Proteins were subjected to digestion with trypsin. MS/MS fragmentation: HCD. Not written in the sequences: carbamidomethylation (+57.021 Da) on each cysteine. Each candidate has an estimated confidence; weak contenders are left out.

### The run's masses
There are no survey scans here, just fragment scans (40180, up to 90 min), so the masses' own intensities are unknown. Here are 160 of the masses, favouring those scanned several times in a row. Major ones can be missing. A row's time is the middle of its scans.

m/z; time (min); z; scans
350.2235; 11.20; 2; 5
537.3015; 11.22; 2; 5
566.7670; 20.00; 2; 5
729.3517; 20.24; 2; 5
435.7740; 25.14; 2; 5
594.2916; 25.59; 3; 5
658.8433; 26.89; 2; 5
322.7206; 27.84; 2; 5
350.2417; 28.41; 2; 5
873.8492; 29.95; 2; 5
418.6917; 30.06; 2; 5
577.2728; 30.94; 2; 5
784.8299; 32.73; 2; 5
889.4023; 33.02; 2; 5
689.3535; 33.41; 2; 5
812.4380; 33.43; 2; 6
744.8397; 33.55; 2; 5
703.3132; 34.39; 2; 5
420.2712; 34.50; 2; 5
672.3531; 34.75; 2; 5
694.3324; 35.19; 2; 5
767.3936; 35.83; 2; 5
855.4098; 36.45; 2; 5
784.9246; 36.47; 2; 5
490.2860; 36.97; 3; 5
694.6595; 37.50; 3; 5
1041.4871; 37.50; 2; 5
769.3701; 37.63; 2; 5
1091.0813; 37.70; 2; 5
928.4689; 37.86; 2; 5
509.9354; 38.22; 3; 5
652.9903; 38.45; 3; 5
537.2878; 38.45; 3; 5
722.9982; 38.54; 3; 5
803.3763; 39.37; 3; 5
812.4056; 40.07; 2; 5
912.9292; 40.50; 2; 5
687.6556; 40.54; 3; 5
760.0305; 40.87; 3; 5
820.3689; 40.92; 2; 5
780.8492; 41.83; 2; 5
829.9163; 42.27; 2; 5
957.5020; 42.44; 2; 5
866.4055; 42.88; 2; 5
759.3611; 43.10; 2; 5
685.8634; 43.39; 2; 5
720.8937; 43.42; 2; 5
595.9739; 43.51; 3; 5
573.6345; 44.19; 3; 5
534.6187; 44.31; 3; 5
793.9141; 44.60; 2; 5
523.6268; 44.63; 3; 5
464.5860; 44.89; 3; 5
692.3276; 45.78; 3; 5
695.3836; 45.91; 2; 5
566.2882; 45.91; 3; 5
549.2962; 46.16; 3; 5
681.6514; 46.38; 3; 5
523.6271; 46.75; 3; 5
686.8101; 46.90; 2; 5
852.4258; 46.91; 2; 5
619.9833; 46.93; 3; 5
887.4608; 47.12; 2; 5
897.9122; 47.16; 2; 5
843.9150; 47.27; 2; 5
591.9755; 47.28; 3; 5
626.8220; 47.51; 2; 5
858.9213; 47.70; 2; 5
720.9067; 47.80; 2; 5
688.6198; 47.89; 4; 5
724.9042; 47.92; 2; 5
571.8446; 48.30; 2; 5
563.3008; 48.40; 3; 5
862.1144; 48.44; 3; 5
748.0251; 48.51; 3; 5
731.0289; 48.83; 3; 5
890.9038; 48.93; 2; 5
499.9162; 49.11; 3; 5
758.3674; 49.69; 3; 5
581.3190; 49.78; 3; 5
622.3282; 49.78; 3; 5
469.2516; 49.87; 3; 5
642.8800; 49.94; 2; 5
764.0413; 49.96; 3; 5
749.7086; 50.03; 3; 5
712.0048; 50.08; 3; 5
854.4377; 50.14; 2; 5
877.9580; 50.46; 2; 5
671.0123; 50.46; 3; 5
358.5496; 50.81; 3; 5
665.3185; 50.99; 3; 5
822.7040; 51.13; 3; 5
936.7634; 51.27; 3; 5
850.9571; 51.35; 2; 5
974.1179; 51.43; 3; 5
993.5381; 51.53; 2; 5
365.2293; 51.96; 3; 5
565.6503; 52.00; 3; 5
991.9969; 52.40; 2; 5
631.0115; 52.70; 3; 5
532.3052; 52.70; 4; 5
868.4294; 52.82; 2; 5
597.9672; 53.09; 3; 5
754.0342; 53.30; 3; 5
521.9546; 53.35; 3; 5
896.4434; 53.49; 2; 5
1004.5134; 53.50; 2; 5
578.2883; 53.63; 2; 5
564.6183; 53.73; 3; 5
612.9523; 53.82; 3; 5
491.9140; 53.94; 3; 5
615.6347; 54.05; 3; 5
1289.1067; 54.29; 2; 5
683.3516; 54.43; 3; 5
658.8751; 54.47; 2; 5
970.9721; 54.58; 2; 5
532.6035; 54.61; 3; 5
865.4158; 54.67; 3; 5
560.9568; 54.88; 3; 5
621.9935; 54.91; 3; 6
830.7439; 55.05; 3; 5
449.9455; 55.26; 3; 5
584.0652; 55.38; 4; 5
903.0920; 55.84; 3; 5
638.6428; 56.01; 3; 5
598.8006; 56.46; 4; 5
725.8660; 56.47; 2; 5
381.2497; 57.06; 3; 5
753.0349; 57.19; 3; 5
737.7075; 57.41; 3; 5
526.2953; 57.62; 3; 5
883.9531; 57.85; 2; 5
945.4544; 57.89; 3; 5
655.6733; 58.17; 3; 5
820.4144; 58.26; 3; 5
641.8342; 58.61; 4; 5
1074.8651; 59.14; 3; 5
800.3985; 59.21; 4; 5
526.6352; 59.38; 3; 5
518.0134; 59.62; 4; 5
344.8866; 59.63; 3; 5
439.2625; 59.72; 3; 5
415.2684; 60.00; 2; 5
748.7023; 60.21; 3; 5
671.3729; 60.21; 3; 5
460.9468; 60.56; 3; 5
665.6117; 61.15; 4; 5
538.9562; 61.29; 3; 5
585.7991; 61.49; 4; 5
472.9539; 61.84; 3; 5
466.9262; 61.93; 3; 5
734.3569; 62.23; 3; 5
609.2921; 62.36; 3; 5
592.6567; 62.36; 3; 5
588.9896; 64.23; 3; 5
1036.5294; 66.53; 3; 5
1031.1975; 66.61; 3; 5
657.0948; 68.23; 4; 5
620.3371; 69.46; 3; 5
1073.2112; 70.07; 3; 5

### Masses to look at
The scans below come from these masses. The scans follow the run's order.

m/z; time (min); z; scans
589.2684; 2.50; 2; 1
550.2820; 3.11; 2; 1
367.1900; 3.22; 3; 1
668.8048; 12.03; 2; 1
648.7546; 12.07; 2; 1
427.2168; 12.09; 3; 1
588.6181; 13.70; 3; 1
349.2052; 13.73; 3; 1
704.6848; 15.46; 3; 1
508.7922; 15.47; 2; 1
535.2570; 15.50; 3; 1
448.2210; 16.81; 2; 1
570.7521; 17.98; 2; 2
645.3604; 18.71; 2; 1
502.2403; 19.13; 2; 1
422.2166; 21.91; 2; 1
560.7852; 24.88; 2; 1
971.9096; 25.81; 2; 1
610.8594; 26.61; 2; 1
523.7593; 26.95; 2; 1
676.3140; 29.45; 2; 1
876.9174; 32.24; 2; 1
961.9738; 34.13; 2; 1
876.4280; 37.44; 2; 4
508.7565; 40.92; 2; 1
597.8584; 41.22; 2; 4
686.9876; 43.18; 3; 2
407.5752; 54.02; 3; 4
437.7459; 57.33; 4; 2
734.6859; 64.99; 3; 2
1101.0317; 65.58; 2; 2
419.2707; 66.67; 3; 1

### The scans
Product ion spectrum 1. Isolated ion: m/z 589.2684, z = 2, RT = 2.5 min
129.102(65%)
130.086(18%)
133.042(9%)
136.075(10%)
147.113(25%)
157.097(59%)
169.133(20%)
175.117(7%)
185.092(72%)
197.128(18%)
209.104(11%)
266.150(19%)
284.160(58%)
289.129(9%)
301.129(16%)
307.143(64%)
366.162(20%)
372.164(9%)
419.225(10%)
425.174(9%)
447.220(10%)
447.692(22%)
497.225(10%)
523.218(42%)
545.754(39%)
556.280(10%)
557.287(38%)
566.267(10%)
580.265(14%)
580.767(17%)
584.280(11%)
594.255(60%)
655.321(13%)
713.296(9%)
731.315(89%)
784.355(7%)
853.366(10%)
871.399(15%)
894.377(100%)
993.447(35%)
Candidate sequences:
* SPVYHASECK | firm
Interpreted peaks:
y1-H2O 129.102
y1-NH3 130.086
Imm-C(cam) 133.042
Imm-Y 136.075
y1 147.113
a2 157.097
int. PV-CO 169.133
b2 185.092
int. PV 197.128
int. HA 209.104
b3-H2O 266.150
b3 284.160
int. YH 301.129
y2 307.143
y6 2+ 366.162
int. YHA 372.164
b4 447.220
y7 2+ 447.692
y8 2+ 497.225
y4 523.218
y9 2+ 545.754
b5-H2O 566.267
precursor-H2O 2+ 580.265
precursor-H2O 2+ 13C 580.767
b5 584.280
y5 594.255
b6 655.321
y6-H2O 713.296
y6 731.315
b8 871.399
y7 894.377
y8 993.447

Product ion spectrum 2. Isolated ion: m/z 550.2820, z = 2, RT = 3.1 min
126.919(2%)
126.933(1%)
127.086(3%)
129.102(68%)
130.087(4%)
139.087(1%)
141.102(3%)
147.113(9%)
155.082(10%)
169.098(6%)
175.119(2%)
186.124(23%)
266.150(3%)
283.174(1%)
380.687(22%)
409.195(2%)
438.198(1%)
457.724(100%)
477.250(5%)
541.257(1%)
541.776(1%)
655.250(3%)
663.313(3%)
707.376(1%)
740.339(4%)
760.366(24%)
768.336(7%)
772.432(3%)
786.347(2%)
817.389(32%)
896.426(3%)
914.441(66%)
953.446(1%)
Candidate sequences:
* GKPGPGECGIK | firm
Interpreted peaks:
int. PG-CO 127.086
y1-H2O 129.102
y1-NH3 130.087
y1 147.113
int. PG 155.082
b2-NH3 169.098
b2 186.124
b3-NH3 266.150
b3 283.174
y7 2+ 380.687
y8 2+ 409.195
int. PGPGE 438.198
y9 2+ 457.724
y4 477.250
y6 663.313
y7 760.366
y8 817.389
y9-H2O 896.426
y9 914.441
b10 953.446

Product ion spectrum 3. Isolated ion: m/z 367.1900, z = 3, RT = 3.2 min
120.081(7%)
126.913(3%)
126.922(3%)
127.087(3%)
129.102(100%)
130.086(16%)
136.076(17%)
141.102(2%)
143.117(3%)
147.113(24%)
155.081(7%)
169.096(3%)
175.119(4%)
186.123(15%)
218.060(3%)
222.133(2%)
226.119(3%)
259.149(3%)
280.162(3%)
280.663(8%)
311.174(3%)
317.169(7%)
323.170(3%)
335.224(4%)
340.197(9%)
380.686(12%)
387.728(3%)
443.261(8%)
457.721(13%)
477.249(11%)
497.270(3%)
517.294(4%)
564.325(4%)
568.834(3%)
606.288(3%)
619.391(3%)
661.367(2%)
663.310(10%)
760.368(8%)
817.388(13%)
The same neutral mass as scan 2, in a different charge state and at about the same time. Shared peaks include that scan's b2, y1, y4, y6, y7, y7 2+, y8 and y9 2+.
Candidate sequences:
* GKPGPGECGIK | firm
Interpreted peaks:
y1-H2O 129.102
y1-NH3 130.086
y1 147.113
b2-NH3 169.096
b2 186.123
b4-NH3 323.170
b4 340.197
y7 2+ 380.686
y9 2+ 457.721
y4 477.249
y5 606.288
y6 663.310
y7 760.368
y8 817.388

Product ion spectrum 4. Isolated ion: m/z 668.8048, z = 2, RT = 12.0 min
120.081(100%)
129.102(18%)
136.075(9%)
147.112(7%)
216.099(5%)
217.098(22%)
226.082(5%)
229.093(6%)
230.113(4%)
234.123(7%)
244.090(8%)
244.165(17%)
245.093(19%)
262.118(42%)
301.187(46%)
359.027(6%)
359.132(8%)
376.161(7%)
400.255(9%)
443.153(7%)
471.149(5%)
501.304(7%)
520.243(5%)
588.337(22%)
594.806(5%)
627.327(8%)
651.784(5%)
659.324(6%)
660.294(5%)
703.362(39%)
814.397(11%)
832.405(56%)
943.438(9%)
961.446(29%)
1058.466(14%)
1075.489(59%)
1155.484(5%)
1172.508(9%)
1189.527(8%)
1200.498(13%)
Candidate sequences:
* FNNEEDSTVGPK | firm
Interpreted peaks:
Imm-F 120.081
y1-H2O 129.102
y1 147.112
int. NE-CO 216.099
int. NE-H2O 226.082
int. NN 229.093
a2 234.123
int. NE 244.090
y2 244.165
b2-NH3 245.093
b2 262.118
y3 301.187
b3-NH3 359.132
b3 376.161
y4 400.255
y5 501.304
y6 588.337
precursor-NH3 2+ 660.294
y7 703.362
y8-H2O 814.397
y8 832.405
y9-H2O 943.438
y9 961.446
y10-NH3 1058.466
y10 1075.489
y11 1189.527

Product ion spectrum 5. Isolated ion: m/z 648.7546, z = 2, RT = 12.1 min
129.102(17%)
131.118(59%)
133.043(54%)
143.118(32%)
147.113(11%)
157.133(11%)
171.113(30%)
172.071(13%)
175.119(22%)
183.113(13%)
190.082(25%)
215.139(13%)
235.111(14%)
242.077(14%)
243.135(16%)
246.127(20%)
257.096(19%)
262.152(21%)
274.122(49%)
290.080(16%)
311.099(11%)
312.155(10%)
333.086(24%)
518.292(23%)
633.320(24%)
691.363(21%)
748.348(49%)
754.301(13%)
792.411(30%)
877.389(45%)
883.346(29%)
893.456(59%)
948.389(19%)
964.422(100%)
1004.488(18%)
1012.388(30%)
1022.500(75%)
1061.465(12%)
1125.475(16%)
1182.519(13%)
Candidate sequences:
* DGCSEDDTLER | firm
Interpreted peaks:
Imm-C(cam) 133.043
y1 175.119
b3 333.086
y4 518.292
y5 633.320
y6 748.348
y7 877.389
y8 964.422
Looks chimeric with: LCETTSENTLK/2 at m/z 648.31, with y1 147.113, b2 274.122, y6 691.363, y7 792.411, y8 893.456, y9 1022.500

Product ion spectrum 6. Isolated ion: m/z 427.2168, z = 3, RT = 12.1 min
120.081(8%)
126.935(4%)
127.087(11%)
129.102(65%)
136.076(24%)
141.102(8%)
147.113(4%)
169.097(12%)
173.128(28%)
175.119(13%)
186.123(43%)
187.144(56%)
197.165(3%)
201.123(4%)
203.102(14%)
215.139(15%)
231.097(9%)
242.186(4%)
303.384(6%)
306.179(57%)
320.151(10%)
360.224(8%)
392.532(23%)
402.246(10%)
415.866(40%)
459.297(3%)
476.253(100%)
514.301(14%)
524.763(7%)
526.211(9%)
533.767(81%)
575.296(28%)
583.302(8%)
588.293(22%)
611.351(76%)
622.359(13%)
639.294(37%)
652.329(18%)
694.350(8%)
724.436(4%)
Candidate sequences:
* NVDTRYENLR | firm
Interpreted peaks:
Imm-Y 136.076
y1 175.119
a2 186.123
y3 402.246
y7 2+ 476.253
y8-H2O 2+ 524.763
y8 2+ 533.767
y9 2+ 583.302
y5 694.350

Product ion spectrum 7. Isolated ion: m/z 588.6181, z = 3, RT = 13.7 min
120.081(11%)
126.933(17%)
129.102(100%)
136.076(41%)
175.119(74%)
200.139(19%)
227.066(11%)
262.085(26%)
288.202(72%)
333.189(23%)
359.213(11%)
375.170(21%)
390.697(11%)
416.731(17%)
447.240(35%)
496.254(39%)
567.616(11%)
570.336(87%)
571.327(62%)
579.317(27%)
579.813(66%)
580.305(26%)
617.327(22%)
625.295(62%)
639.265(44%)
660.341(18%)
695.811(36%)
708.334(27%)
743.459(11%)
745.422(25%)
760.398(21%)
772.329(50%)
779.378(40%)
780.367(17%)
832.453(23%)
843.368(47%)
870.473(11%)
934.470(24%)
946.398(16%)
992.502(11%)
Candidate sequences:
* KTKDGDYLAM(+15.99)EYTGR | good
Interpreted peaks:
Imm-Y 136.076
y1 175.119
y3 333.189
y4 496.254
y5 625.295
y6-CH4SO 708.334
y6 772.329
y7 843.368
b9 992.502

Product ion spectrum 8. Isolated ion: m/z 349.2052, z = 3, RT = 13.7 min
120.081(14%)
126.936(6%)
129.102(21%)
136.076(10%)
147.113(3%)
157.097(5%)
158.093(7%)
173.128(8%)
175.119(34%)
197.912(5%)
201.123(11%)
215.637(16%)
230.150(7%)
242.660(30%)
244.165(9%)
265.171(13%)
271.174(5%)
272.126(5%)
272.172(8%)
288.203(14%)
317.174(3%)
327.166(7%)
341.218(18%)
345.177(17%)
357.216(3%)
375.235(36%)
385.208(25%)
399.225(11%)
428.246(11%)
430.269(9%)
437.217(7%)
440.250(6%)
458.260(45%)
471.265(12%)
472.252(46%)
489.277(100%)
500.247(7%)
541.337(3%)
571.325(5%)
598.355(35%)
Candidate sequences:
* TKDIVNSLR | firm
Interpreted peaks:
y1-NH3 158.093
int. SL-CO 173.128
y1 175.119
int. SL 201.123
b2 230.150
y2-NH3 271.174
y2 288.203
b3-H2O 327.166
b3 345.177
int. KDI 357.216
y3 375.235
a4 430.269
b4-H2O 440.250
b4 458.260
y4-H2O 471.265
y4-NH3 472.252
y4 489.277
y5-NH3 571.325

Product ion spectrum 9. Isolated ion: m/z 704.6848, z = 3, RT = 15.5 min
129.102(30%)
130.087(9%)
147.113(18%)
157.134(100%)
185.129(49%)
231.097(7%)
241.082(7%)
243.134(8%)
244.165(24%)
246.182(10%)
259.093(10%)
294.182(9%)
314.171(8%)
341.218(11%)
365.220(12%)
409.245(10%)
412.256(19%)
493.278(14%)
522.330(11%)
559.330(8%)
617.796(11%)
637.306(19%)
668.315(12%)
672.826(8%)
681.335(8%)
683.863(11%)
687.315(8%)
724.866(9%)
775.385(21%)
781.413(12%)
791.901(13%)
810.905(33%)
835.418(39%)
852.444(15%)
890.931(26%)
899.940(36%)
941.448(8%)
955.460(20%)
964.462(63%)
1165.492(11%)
Candidate sequences:
* ALEESTDEKEKASGDIYVK | firm
Interpreted peaks:
y1-H2O 129.102
y1-NH3 130.087
y1 147.113
a2 157.134
b2 185.129
int. EE-CO 231.097
int. EE-H2O 241.082
int. LE 243.134
y2 246.182
int. EE 259.093
b3 314.171
y3 409.245
y4 522.330
y12 2+ 683.863
y7 781.413
y14 2+ 791.901
y15 2+ 835.418
y8 852.444
y16-H2O 2+ 890.931
y16 2+ 899.940
y17-H2O 2+ 955.460
y17 2+ 964.462

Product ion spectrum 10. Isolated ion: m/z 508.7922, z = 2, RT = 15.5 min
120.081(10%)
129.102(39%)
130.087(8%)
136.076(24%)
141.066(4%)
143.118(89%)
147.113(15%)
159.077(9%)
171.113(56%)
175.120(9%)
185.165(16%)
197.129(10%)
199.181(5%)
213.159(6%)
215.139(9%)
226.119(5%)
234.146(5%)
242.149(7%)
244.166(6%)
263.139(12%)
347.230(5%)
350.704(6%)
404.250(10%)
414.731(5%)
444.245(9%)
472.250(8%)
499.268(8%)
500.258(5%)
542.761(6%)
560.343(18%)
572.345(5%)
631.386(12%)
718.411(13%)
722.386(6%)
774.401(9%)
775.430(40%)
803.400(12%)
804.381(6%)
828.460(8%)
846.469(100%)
Candidate sequences:
* AVAGSAGVGSLK | firm
Interpreted peaks:
y1-H2O 129.102
y1-NH3 130.087
int. SA-H2O 141.066
a2 143.118
y1 147.113
int. SA 159.077
b2 171.113
b3 242.149
y3 347.230
y8-H2O 2+ 350.704
y4 404.250
y10-H2O 2+ 414.731
y6 560.343
y7 631.386
y8 718.411
y9 775.430
y10-H2O 828.460
y10 846.469

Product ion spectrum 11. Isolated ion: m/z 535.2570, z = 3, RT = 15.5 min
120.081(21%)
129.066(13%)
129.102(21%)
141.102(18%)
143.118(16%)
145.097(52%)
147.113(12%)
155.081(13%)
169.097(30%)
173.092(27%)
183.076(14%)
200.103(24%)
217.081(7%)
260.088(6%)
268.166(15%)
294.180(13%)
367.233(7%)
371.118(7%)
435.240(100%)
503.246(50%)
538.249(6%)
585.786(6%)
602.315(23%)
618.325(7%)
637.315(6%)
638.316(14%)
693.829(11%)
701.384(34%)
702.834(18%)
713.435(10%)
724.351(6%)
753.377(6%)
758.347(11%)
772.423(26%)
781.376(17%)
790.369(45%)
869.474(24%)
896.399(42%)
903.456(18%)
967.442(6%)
Candidate sequences: none found

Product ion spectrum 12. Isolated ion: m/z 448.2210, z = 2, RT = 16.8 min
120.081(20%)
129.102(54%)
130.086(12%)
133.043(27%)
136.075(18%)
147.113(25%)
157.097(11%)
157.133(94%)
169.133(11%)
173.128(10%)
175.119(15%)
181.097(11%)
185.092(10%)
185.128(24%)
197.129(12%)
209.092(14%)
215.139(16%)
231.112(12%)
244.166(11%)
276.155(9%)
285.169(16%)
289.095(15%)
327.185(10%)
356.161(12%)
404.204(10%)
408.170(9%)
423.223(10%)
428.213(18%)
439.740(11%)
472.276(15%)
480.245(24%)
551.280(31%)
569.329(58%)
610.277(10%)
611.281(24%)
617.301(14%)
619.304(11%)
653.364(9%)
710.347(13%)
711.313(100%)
Candidate sequences:
* ALCAGFEK | firm
Interpreted peaks:
Imm-F 120.081
y1-H2O 129.102
y1-NH3 130.086
Imm-C(cam) 133.043
y1 147.113
a2 157.133
b2 185.128
y2 276.155
int. CAG 289.095
y6 2+ 356.161
y3 423.223
y4 480.245
y5 551.280
y6 711.313

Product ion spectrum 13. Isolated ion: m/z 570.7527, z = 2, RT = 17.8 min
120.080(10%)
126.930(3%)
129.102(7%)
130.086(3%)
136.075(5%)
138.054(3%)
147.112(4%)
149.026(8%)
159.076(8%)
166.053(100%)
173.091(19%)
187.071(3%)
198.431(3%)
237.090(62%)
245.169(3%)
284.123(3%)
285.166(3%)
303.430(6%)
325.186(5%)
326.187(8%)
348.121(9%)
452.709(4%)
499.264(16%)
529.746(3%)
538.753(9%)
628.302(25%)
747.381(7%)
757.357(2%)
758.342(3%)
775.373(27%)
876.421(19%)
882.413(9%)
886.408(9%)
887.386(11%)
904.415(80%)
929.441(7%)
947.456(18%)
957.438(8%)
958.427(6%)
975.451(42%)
Candidate sequences:
* QRVDEFEAM(+15.99) | firm
Interpreted peaks:
Imm-F 120.080
y1 166.053
y2-CH4SO 173.091
y2 237.090
b2 285.166
y3-H2O 348.121
b7 2+ 452.709
b4 499.264
precursor-CH4SO 2+ 538.753
b5 628.302
a6 747.381
b6-H2O 757.357
b6-NH3 758.342
b6 775.373
a7 876.421
b7-H2O 886.408
b7-NH3 887.386
b7 904.415
a8 947.456
b8-H2O 957.438
b8-NH3 958.427
b8 975.451

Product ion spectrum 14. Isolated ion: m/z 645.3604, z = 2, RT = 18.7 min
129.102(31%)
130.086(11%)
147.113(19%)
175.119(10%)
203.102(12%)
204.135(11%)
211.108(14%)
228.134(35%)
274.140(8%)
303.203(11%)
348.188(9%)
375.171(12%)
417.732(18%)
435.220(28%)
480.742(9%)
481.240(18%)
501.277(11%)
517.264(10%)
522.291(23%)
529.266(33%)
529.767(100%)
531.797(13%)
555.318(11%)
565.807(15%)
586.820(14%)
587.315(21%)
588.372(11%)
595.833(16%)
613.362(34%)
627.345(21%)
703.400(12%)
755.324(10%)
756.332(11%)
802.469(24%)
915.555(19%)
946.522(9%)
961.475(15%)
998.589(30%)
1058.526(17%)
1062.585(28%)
Candidate sequences:
* VQM(+15.99)IVDKLAEK | firm
Interpreted peaks:
y1-H2O 129.102
y1-NH3 130.086
y1 147.113
b2-NH3 211.108
b2 228.134
b3 375.171
y9 2+ 531.797
y10-H2O 2+ 586.820
y5 588.372
y10 2+ 595.833
precursor-CH4SO 2+ 613.362
y6 703.400
y7 802.469
y8 915.555
y9-CH4SO 998.589
y9 1062.585

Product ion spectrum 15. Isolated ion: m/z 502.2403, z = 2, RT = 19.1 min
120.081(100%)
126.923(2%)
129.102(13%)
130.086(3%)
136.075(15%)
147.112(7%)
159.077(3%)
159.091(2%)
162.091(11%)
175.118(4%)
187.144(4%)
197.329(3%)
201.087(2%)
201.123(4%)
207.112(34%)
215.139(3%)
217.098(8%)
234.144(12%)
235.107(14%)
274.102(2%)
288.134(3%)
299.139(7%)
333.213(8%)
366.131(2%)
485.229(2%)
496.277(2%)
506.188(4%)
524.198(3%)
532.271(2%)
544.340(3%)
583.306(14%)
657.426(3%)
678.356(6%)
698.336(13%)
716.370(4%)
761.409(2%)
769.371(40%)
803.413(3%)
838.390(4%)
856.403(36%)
Candidate sequences:
* FSADSYVSK | firm
Interpreted peaks:
Imm-F 120.081
y1-H2O 129.102
y1-NH3 130.086
Imm-Y 136.075
y1 147.112
int. SA 159.077
a2 207.112
b2-H2O 217.098
y2 234.144
b2 235.107
int. SAD 274.102
b3-H2O 288.134
y3 333.213
int. DSY 366.131
y4 496.277
y5 583.306
y6 698.336
y7 769.371
y8-H2O 838.390
y8 856.403

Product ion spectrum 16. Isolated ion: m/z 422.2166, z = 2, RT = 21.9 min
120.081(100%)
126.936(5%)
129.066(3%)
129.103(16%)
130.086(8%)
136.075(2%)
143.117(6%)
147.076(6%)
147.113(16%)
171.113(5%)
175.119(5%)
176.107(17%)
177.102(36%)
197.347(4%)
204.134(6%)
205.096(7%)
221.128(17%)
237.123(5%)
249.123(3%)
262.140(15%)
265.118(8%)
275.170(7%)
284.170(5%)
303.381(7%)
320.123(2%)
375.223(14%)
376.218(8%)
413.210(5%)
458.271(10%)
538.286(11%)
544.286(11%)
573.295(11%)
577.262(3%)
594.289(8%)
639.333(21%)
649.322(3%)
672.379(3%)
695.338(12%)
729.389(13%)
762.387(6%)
Candidate sequences:
* GFTYIDK | good
Interpreted peaks:
Imm-F 120.081
y1-H2O 129.103
y1-NH3 130.086
Imm-Y 136.075
y1 147.113
a2 177.102
b2 205.096
int. FT-CO 221.128
int. TY-CO 237.123
int. FT 249.123
y2 262.140
int. TY 265.118
y3 375.223
precursor-H2O 2+ 413.210
y4 538.286
y5 639.333

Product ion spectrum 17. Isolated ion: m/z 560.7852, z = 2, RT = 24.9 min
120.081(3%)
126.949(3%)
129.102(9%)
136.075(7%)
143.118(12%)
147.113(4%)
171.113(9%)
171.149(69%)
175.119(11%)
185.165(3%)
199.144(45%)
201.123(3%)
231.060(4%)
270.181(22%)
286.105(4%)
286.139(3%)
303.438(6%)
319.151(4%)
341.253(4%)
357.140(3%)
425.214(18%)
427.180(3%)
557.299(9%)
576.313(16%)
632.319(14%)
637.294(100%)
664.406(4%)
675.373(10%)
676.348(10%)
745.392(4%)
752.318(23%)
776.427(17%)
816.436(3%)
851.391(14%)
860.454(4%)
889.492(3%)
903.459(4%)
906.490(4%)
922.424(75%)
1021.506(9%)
Candidate sequences:
* VVAVDPDSYR | firm
Interpreted peaks:
Imm-Y 136.075
int. VA-CO 143.118
int. VA 171.113
a2 171.149
y1 175.119
b2 199.144
b3 270.181
int. AVD 286.139
y5 2+ 319.151
y3 425.214
int. VDPD 427.180
y5 637.294
y6 752.318
y7 851.391
y8 922.424

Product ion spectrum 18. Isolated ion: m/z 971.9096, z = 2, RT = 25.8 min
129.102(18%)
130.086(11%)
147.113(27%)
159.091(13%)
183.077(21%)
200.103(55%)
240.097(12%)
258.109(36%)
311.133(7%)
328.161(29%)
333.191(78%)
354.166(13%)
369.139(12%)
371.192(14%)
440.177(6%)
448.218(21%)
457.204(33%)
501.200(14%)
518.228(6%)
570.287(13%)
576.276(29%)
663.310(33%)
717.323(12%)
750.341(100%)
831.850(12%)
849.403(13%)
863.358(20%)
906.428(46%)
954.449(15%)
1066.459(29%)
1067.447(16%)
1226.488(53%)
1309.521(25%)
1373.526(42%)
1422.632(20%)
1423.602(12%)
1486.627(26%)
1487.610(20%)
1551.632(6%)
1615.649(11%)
Candidate sequences:
* AQQELM(+15.99)CCGVSSGADWK | firm
Interpreted peaks:
y1-H2O 129.102
y1-NH3 130.086
y1 147.113
Imm-W 159.091
b2-NH3 183.077
b2 200.103
int. QE-H2O 240.097
int. QE 258.109
b3-NH3 311.133
b3 328.161
y2 333.191
int. QEL 371.192
b4-NH3 440.177
y3 448.218
b4 457.204
int. QELM(+15.99) 518.228
b5 570.287
y5 576.276
y6 663.310
b6 717.323
y7 750.341
y8 849.403
y15-H2O 2+ 863.358
y9 906.428
y10 1066.459
y11 1226.488
y12-CH4SO 1309.521
y12 1373.526
y14 1615.649

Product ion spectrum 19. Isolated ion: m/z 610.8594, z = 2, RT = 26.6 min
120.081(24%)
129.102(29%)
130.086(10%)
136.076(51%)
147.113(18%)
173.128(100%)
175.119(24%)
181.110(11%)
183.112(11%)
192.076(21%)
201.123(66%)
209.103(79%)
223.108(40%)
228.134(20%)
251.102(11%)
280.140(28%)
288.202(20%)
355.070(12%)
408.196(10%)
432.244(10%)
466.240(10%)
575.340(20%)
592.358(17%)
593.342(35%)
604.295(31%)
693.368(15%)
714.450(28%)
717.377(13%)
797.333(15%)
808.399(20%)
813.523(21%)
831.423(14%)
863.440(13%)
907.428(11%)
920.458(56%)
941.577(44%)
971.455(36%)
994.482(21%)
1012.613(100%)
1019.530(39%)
Candidate sequences:
* AHAQVLIAEIR | firm
Interpreted peaks:
y1 175.119
a2 181.110
b2 209.103
b3 280.140
y2 288.202
b4 408.196
y10 2+ 575.340
y6 714.450
y7 813.523
y8 941.577
y9 1012.613

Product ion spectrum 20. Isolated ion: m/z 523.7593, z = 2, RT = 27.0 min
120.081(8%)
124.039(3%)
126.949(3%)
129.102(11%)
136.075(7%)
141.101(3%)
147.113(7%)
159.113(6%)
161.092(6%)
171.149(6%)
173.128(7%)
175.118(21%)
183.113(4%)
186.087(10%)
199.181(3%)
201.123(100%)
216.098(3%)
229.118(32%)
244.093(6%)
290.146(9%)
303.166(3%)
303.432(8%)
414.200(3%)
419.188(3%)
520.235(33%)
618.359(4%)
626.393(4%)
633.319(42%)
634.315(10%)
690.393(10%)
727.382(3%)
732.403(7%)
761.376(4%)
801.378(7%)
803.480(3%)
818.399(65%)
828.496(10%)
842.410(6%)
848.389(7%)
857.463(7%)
Candidate sequences:
* DLGQLTEDR | firm
Interpreted peaks:
y1 175.118
int. GQ 186.087
a2 201.123
b2 229.118
y2 290.146
b4 414.200
y3 419.188
y4 520.235
y5 633.319
y6 761.376
y7-NH3 801.378
y7 818.399

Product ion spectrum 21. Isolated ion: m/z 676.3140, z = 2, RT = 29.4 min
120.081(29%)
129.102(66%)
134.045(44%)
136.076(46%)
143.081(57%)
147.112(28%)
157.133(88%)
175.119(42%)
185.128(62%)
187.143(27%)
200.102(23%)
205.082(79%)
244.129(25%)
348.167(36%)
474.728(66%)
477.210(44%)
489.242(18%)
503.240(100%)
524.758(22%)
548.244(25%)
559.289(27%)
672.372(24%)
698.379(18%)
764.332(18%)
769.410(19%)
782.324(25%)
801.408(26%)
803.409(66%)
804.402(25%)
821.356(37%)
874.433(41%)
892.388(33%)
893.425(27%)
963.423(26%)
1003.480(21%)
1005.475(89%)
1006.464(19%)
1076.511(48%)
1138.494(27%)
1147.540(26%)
Candidate sequences:
* AIDKMIEM(+15.99)GAAAD | firm
Interpreted peaks:
y1 134.045
int. AA 143.081
a2 157.133
b2 185.128
int. GAA 200.102
y2 205.082
int. DK 244.129
b8 2+ 474.728
b9 2+ 503.240
b5 559.289
b6 672.372
b7 801.408
b9 1005.475
b10 1076.511
b11 1147.540

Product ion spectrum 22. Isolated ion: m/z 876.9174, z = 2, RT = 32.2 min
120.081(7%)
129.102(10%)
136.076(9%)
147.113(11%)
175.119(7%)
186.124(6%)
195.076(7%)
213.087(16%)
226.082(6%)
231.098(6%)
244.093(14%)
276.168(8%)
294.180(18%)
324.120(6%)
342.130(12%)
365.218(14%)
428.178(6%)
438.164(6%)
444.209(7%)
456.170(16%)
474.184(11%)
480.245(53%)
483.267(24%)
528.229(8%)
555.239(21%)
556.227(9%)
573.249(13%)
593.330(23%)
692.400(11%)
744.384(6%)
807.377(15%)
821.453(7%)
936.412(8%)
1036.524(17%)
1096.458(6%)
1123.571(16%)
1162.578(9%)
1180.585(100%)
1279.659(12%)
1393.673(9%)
Candidate sequences:
* ETENVGSSQEVIN(+0.98)AFK | firm
Interpreted peaks:
Imm-F 120.081
y1-H2O 129.102
y1 147.113
b2-H2O 213.087
int. EN-H2O 226.082
b2 231.098
int. EN 244.093
y2 294.180
b3-H2O 342.130
y3 365.218
int. TENV 444.209
b4-H2O 456.170
b4 474.184
y4 480.245
b5-H2O 555.239
b5-NH3 556.227
b5 573.249
y5 593.330
y6 692.400
y7 821.453
y9 1036.524
y10 1123.571
y11-H2O 1162.578
y11 1180.585
y12 1279.659
y13 1393.673

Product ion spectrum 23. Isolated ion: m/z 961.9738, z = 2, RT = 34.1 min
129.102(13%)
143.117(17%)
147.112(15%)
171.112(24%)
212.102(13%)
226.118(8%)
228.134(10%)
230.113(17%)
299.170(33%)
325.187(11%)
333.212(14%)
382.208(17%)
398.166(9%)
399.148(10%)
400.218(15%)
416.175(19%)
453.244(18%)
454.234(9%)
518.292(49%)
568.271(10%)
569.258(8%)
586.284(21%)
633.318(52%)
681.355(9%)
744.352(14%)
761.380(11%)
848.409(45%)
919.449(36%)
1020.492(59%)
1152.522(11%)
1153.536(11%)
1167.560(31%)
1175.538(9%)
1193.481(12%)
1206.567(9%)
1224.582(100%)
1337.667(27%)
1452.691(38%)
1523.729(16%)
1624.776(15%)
Candidate sequences:
* AVQTADLGFTASQN(+0.98)GQSVK | firm
Interpreted peaks:
y1-H2O 129.102
a2 143.117
y1 147.112
b2 171.112
int. QT-H2O 212.102
int. VQ 228.134
int. QT 230.113
b3 299.170
y3 333.212
b4-H2O 382.208
b4 400.218
int. QTAD 416.175
b5-H2O 453.244
y5 518.292
b6-H2O 568.271
b6-NH3 569.258
b6 586.284
y6 633.318
b7-H2O 681.355
y7-NH3 744.352
y7 761.380
y8 848.409
y9 919.449
y10 1020.492
y11 1167.560
y12-H2O 1206.567
y12 1224.582
y13 1337.667
y14 1452.691
y15 1523.729
y16 1624.776

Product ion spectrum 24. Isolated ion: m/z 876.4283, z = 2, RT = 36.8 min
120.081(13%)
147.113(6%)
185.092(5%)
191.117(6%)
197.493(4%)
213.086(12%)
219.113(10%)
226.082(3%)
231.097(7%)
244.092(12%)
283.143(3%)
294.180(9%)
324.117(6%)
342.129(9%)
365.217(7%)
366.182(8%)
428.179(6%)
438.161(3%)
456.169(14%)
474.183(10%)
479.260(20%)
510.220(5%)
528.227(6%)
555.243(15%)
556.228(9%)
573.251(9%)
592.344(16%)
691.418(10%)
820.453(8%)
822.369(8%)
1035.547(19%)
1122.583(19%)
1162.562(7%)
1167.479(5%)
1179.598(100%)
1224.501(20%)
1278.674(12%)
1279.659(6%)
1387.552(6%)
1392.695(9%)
Against scan 22, the neutral mass is about 0.98 Da lighter. Shared peaks include scan 22's b2, b4, b5, y1, y2 and y3. Shifted by that mass: that scan's y4 to 479.260, y5 to 592.344, y6 to 691.418, y9 to 1035.547, y10 to 1122.583.
Candidate sequences:
* ETENVGSSQEVINAFK | firm
Interpreted peaks:
Imm-F 120.081
y1 147.113
int. AF-CO 191.117
b2-H2O 213.086
int. AF 219.113
int. EN-H2O 226.082
b2 231.097
int. EN 244.092
y2 294.180
b3-H2O 342.129
y3 365.217
b4-H2O 456.169
b4 474.183
y4 479.260
b5-H2O 555.243
b5-NH3 556.228
b5 573.251
y5 592.344
y6 691.418
y7 820.453
y9 1035.547
y10 1122.583
y11-NH3 1162.562
y11 1179.598
y12 1278.674

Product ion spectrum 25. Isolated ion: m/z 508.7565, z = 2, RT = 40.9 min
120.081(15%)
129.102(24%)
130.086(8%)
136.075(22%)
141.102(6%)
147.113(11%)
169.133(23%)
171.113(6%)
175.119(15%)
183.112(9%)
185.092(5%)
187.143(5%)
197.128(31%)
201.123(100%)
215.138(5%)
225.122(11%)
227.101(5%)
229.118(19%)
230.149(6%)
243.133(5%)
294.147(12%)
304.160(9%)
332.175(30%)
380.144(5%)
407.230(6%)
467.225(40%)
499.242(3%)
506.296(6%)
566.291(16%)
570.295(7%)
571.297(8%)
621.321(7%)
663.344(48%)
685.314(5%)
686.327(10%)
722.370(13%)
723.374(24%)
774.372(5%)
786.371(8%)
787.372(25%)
Candidate sequences:
* (-17.03)-QLEPVYER | firm
Interpreted peaks:
Imm-Y 136.075
y1 175.119
a2 197.128
b2 225.122
y2 304.160
y5 2+ 332.175
y3 467.225
y4 566.291
y5 663.344
y6-H2O 774.372

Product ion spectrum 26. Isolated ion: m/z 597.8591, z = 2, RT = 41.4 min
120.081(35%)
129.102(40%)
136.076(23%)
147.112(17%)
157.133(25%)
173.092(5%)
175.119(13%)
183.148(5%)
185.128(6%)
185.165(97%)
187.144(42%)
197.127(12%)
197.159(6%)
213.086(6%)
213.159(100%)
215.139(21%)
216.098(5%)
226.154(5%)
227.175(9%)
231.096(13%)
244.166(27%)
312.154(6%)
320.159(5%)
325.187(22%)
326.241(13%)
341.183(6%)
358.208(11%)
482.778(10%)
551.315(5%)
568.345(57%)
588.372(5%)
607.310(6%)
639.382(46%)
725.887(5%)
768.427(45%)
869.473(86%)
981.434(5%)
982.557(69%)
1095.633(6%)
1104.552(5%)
Candidate sequences:
* VLLTEAPLNPK | firm
Interpreted peaks:
y1-H2O 129.102
y1 147.112
a2 185.165
int. LT-CO 187.144
int. LT-H2O 197.127
int. TE-H2O 213.086
b2 213.159
int. LT 215.139
y2-H2O 226.154
int. LL 227.175
int. TE 231.096
y2 244.166
int. PLN 325.187
b3 326.241
y3-NH3 341.183
y3 358.208
y9-H2O 2+ 482.778
y5-NH3 551.315
y5 568.345
y6 639.382
y7 768.427
y8 869.473
y9 982.557
y10 1095.633

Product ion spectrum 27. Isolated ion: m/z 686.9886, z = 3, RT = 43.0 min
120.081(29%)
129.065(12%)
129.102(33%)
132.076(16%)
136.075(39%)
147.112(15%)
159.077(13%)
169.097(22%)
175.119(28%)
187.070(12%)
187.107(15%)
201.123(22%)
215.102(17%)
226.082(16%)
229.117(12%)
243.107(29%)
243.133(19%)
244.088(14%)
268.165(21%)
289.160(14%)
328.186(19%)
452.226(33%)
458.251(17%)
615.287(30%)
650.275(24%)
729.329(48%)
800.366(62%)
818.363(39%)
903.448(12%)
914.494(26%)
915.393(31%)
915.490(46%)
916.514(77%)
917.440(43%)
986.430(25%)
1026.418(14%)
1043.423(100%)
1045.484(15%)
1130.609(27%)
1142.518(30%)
Candidate sequences:
* ASSGFEAPAVVGADANYYNR | firm
Interpreted peaks:
Imm-F 120.081
int. GA 129.065
Imm-Y 136.075
b2 159.077
int. AP 169.097
y1 175.119
int. AD 187.070
int. PAV 268.165
y2 289.160
y3 452.226
y4 615.287
b7 650.275
y5 729.329
y6 800.366
b9 818.363
y7 915.393
b10 917.440
y8 986.430
y9-NH3 1026.418
y10 1142.518

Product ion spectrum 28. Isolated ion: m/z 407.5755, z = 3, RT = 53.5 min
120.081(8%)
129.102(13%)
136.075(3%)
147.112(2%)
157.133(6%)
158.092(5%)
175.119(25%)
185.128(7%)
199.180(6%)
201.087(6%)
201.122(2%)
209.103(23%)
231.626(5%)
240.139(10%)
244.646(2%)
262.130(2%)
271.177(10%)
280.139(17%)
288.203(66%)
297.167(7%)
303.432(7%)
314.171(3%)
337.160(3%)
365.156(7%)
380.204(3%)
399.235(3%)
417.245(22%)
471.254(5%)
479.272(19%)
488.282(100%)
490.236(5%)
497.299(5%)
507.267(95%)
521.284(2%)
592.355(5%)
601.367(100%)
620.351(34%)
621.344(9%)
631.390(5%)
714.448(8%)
The same neutral mass as scan 19, at another charge, but 27 min later. The peaks in common include that scan's b2, b3, y1, y2 and y6.
Candidate sequences:
* AHAQVLIAEIR | firm
Interpreted peaks:
int. IA-CO 157.133
y1-NH3 158.092
y1 175.119
int. IA 185.128
int. AE 201.087
b2 209.103
y4 2+ 244.646
b3-H2O 262.130
y2-NH3 271.177
b3 280.139
y2 288.203
int. IAE 314.171
int. HAQ 337.160
y3-H2O 399.235
y3 417.245
y4-NH3 471.254
a5 479.272
y4 488.282
b5-NH3 490.236
b5 507.267
a6 592.355
y5 601.367
b6 620.351
y6 714.448

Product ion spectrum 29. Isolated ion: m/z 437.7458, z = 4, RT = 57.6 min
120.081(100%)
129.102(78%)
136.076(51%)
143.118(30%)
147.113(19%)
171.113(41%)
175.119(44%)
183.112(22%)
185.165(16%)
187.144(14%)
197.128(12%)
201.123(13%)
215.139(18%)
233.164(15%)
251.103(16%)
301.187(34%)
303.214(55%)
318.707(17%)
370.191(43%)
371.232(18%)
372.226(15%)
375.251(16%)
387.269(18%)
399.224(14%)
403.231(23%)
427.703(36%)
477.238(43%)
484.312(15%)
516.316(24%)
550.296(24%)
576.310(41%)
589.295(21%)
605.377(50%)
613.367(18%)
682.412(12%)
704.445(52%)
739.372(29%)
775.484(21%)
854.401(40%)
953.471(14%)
Candidate sequences:
* LKEIPTIVDYGTDKR | firm
Interpreted peaks:
Imm-Y 136.076
y1 175.119
y2 303.214
y6 2+ 370.191
b3 371.232
y7 2+ 427.703
y8 2+ 477.238
b4 484.312
y5 576.310
b6 682.412
y6 739.372
y7 854.401
y8 953.471

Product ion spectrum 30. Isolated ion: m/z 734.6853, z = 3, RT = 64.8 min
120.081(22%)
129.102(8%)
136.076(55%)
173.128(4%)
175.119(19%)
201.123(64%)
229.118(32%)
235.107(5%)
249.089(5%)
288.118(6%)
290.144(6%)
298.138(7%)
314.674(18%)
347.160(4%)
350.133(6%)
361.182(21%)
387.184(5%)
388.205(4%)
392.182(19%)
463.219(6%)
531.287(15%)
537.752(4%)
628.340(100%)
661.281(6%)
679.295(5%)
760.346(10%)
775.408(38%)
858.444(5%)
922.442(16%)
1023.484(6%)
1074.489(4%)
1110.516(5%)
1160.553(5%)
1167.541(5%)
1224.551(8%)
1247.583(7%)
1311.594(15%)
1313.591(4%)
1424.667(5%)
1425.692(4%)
Candidate sequences:
* DLYAN(+0.98)TVLSGGSTM(+15.99)FPGIADR | good
Interpreted peaks:
Imm-F 120.081
Imm-Y 136.076
y1 175.119
a2 201.123
b2 229.118
int. YA 235.107
int. TM(+15.99) 249.089
int. AN(+0.98)T 288.118
y2 290.144
y6 2+ 314.674
int. YAN(+0.98) 350.133
y3 361.182
int. AN(+0.98)TV 387.184
y7 2+ 388.205
b3 392.182
b4 463.219
y5 531.287
y6 628.340
b6-H2O 661.281
b6 679.295
b7-H2O 760.346
y7 775.408
y8-CH4SO 858.444
y8 922.442
y9 1023.484
y10 1110.516
y11 1167.541
y12 1224.551
y13 1311.594
y14 1424.667

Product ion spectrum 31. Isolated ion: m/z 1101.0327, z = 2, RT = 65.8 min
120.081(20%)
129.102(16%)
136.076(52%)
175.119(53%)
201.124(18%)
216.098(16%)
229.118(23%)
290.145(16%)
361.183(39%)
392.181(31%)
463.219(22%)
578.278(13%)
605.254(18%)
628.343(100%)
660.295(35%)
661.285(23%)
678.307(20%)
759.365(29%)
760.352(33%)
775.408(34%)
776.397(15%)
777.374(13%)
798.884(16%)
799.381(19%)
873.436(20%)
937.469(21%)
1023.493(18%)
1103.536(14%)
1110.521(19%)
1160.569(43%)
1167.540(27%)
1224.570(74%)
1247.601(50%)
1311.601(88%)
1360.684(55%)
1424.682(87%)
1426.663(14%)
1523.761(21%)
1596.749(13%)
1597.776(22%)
Relative to scan 30, this peptide measures about 0.98 Da lighter. The peaks in common include that scan's y6, y7, y9, y10, y11, y12, y13 and y14. Moved by the same mass: that scan's b6 to 678.307.
Candidate sequences:
* DLYANTVLSGGSTM(+15.99)FPGIADR | firm
Interpreted peaks:
Imm-F 120.081
Imm-Y 136.076
y1 175.119
a2 201.124
int. NT 216.098
b2 229.118
y2 290.145
y3 361.183
b3 392.181
b4 463.219
y6 628.343
b6-H2O 660.295
b6-NH3 661.285
b6 678.307
b7-H2O 759.365
b7-NH3 760.352
y7 775.408
b7 777.374
b8-NH3 873.436
y9 1023.493
y10 1110.521
b12-H2O 1160.569
y11 1167.540
y12 1224.570
y13-CH4SO 1247.601
y13 1311.601
y14-CH4SO 1360.684
y14 1424.682
b14 1426.663
y15 1523.761

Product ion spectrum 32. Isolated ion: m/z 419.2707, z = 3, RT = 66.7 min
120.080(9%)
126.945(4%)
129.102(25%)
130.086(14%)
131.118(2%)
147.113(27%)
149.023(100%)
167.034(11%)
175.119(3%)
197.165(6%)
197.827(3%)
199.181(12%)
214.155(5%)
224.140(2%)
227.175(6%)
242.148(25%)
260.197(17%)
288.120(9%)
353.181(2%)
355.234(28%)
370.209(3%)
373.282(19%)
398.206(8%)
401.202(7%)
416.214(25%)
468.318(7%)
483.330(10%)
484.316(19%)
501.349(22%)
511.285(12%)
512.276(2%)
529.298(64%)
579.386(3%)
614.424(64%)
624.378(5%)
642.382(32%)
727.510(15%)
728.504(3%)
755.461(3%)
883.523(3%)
Candidate sequences:
* KSAEILLQLLK | firm
Interpreted peaks:
y1-H2O 129.102
y1-NH3 130.086
y1 147.113
int. IL-CO 199.181
int. LQ-CO 214.155
int. IL 227.175
int. LQ 242.148
y2 260.197
int. SAE 288.120
int. LLQ 355.234
y3 373.282
b4-H2O 398.206
int. SAEI 401.202
b4 416.214
int. ILLQ 468.318
y4-H2O 483.330
y4-NH3 484.316
b5-H2O 511.285
b5-NH3 512.276
b5 529.298
y5 614.424
b6-H2O 624.378
b6 642.382
y6 727.510
b7 755.461
b8 883.523

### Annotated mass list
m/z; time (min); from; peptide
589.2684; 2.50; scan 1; SPVYHASECK
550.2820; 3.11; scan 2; GKPGPGECGIK
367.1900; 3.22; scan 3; GKPGPGECGIK
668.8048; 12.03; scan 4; FNNEEDSTVGPK
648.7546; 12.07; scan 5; DGCSEDDTLER
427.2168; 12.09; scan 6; NVDTRYENLR
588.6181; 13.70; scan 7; KTKDGDYLAM(+15.99)EYTGR
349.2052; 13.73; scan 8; TKDIVNSLR
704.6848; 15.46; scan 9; ALEESTDEKEKASGDIYVK
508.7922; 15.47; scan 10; AVAGSAGVGSLK
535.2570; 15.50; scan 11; not assigned
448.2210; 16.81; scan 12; ALCAGFEK
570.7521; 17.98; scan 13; QRVDEFEAM(+15.99)
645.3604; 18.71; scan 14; VQM(+15.99)IVDKLAEK
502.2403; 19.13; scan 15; FSADSYVSK
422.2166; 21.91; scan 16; GFTYIDK
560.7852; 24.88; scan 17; VVAVDPDSYR
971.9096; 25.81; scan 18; AQQELM(+15.99)CCGVSSGADWK
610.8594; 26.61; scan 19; AHAQVLIAEIR
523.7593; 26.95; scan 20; DLGQLTEDR
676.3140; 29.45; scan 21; AIDKMIEM(+15.99)GAAAD
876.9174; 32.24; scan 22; ETENVGSSQEVIN(+0.98)AFK
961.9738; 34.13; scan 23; AVQTADLGFTASQN(+0.98)GQSVK
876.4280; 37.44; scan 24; ETENVGSSQEVINAFK
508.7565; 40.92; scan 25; (-17.03)-QLEPVYER
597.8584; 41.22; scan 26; VLLTEAPLNPK
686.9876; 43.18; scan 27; ASSGFEAPAVVGADANYYNR
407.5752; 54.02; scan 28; AHAQVLIAEIR
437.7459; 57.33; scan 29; LKEIPTIVDYGTDKR
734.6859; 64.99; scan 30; DLYAN(+0.98)TVLSGGSTM(+15.99)FPGIADR
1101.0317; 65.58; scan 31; DLYANTVLSGGSTM(+15.99)FPGIADR
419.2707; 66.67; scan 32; KSAEILLQLLK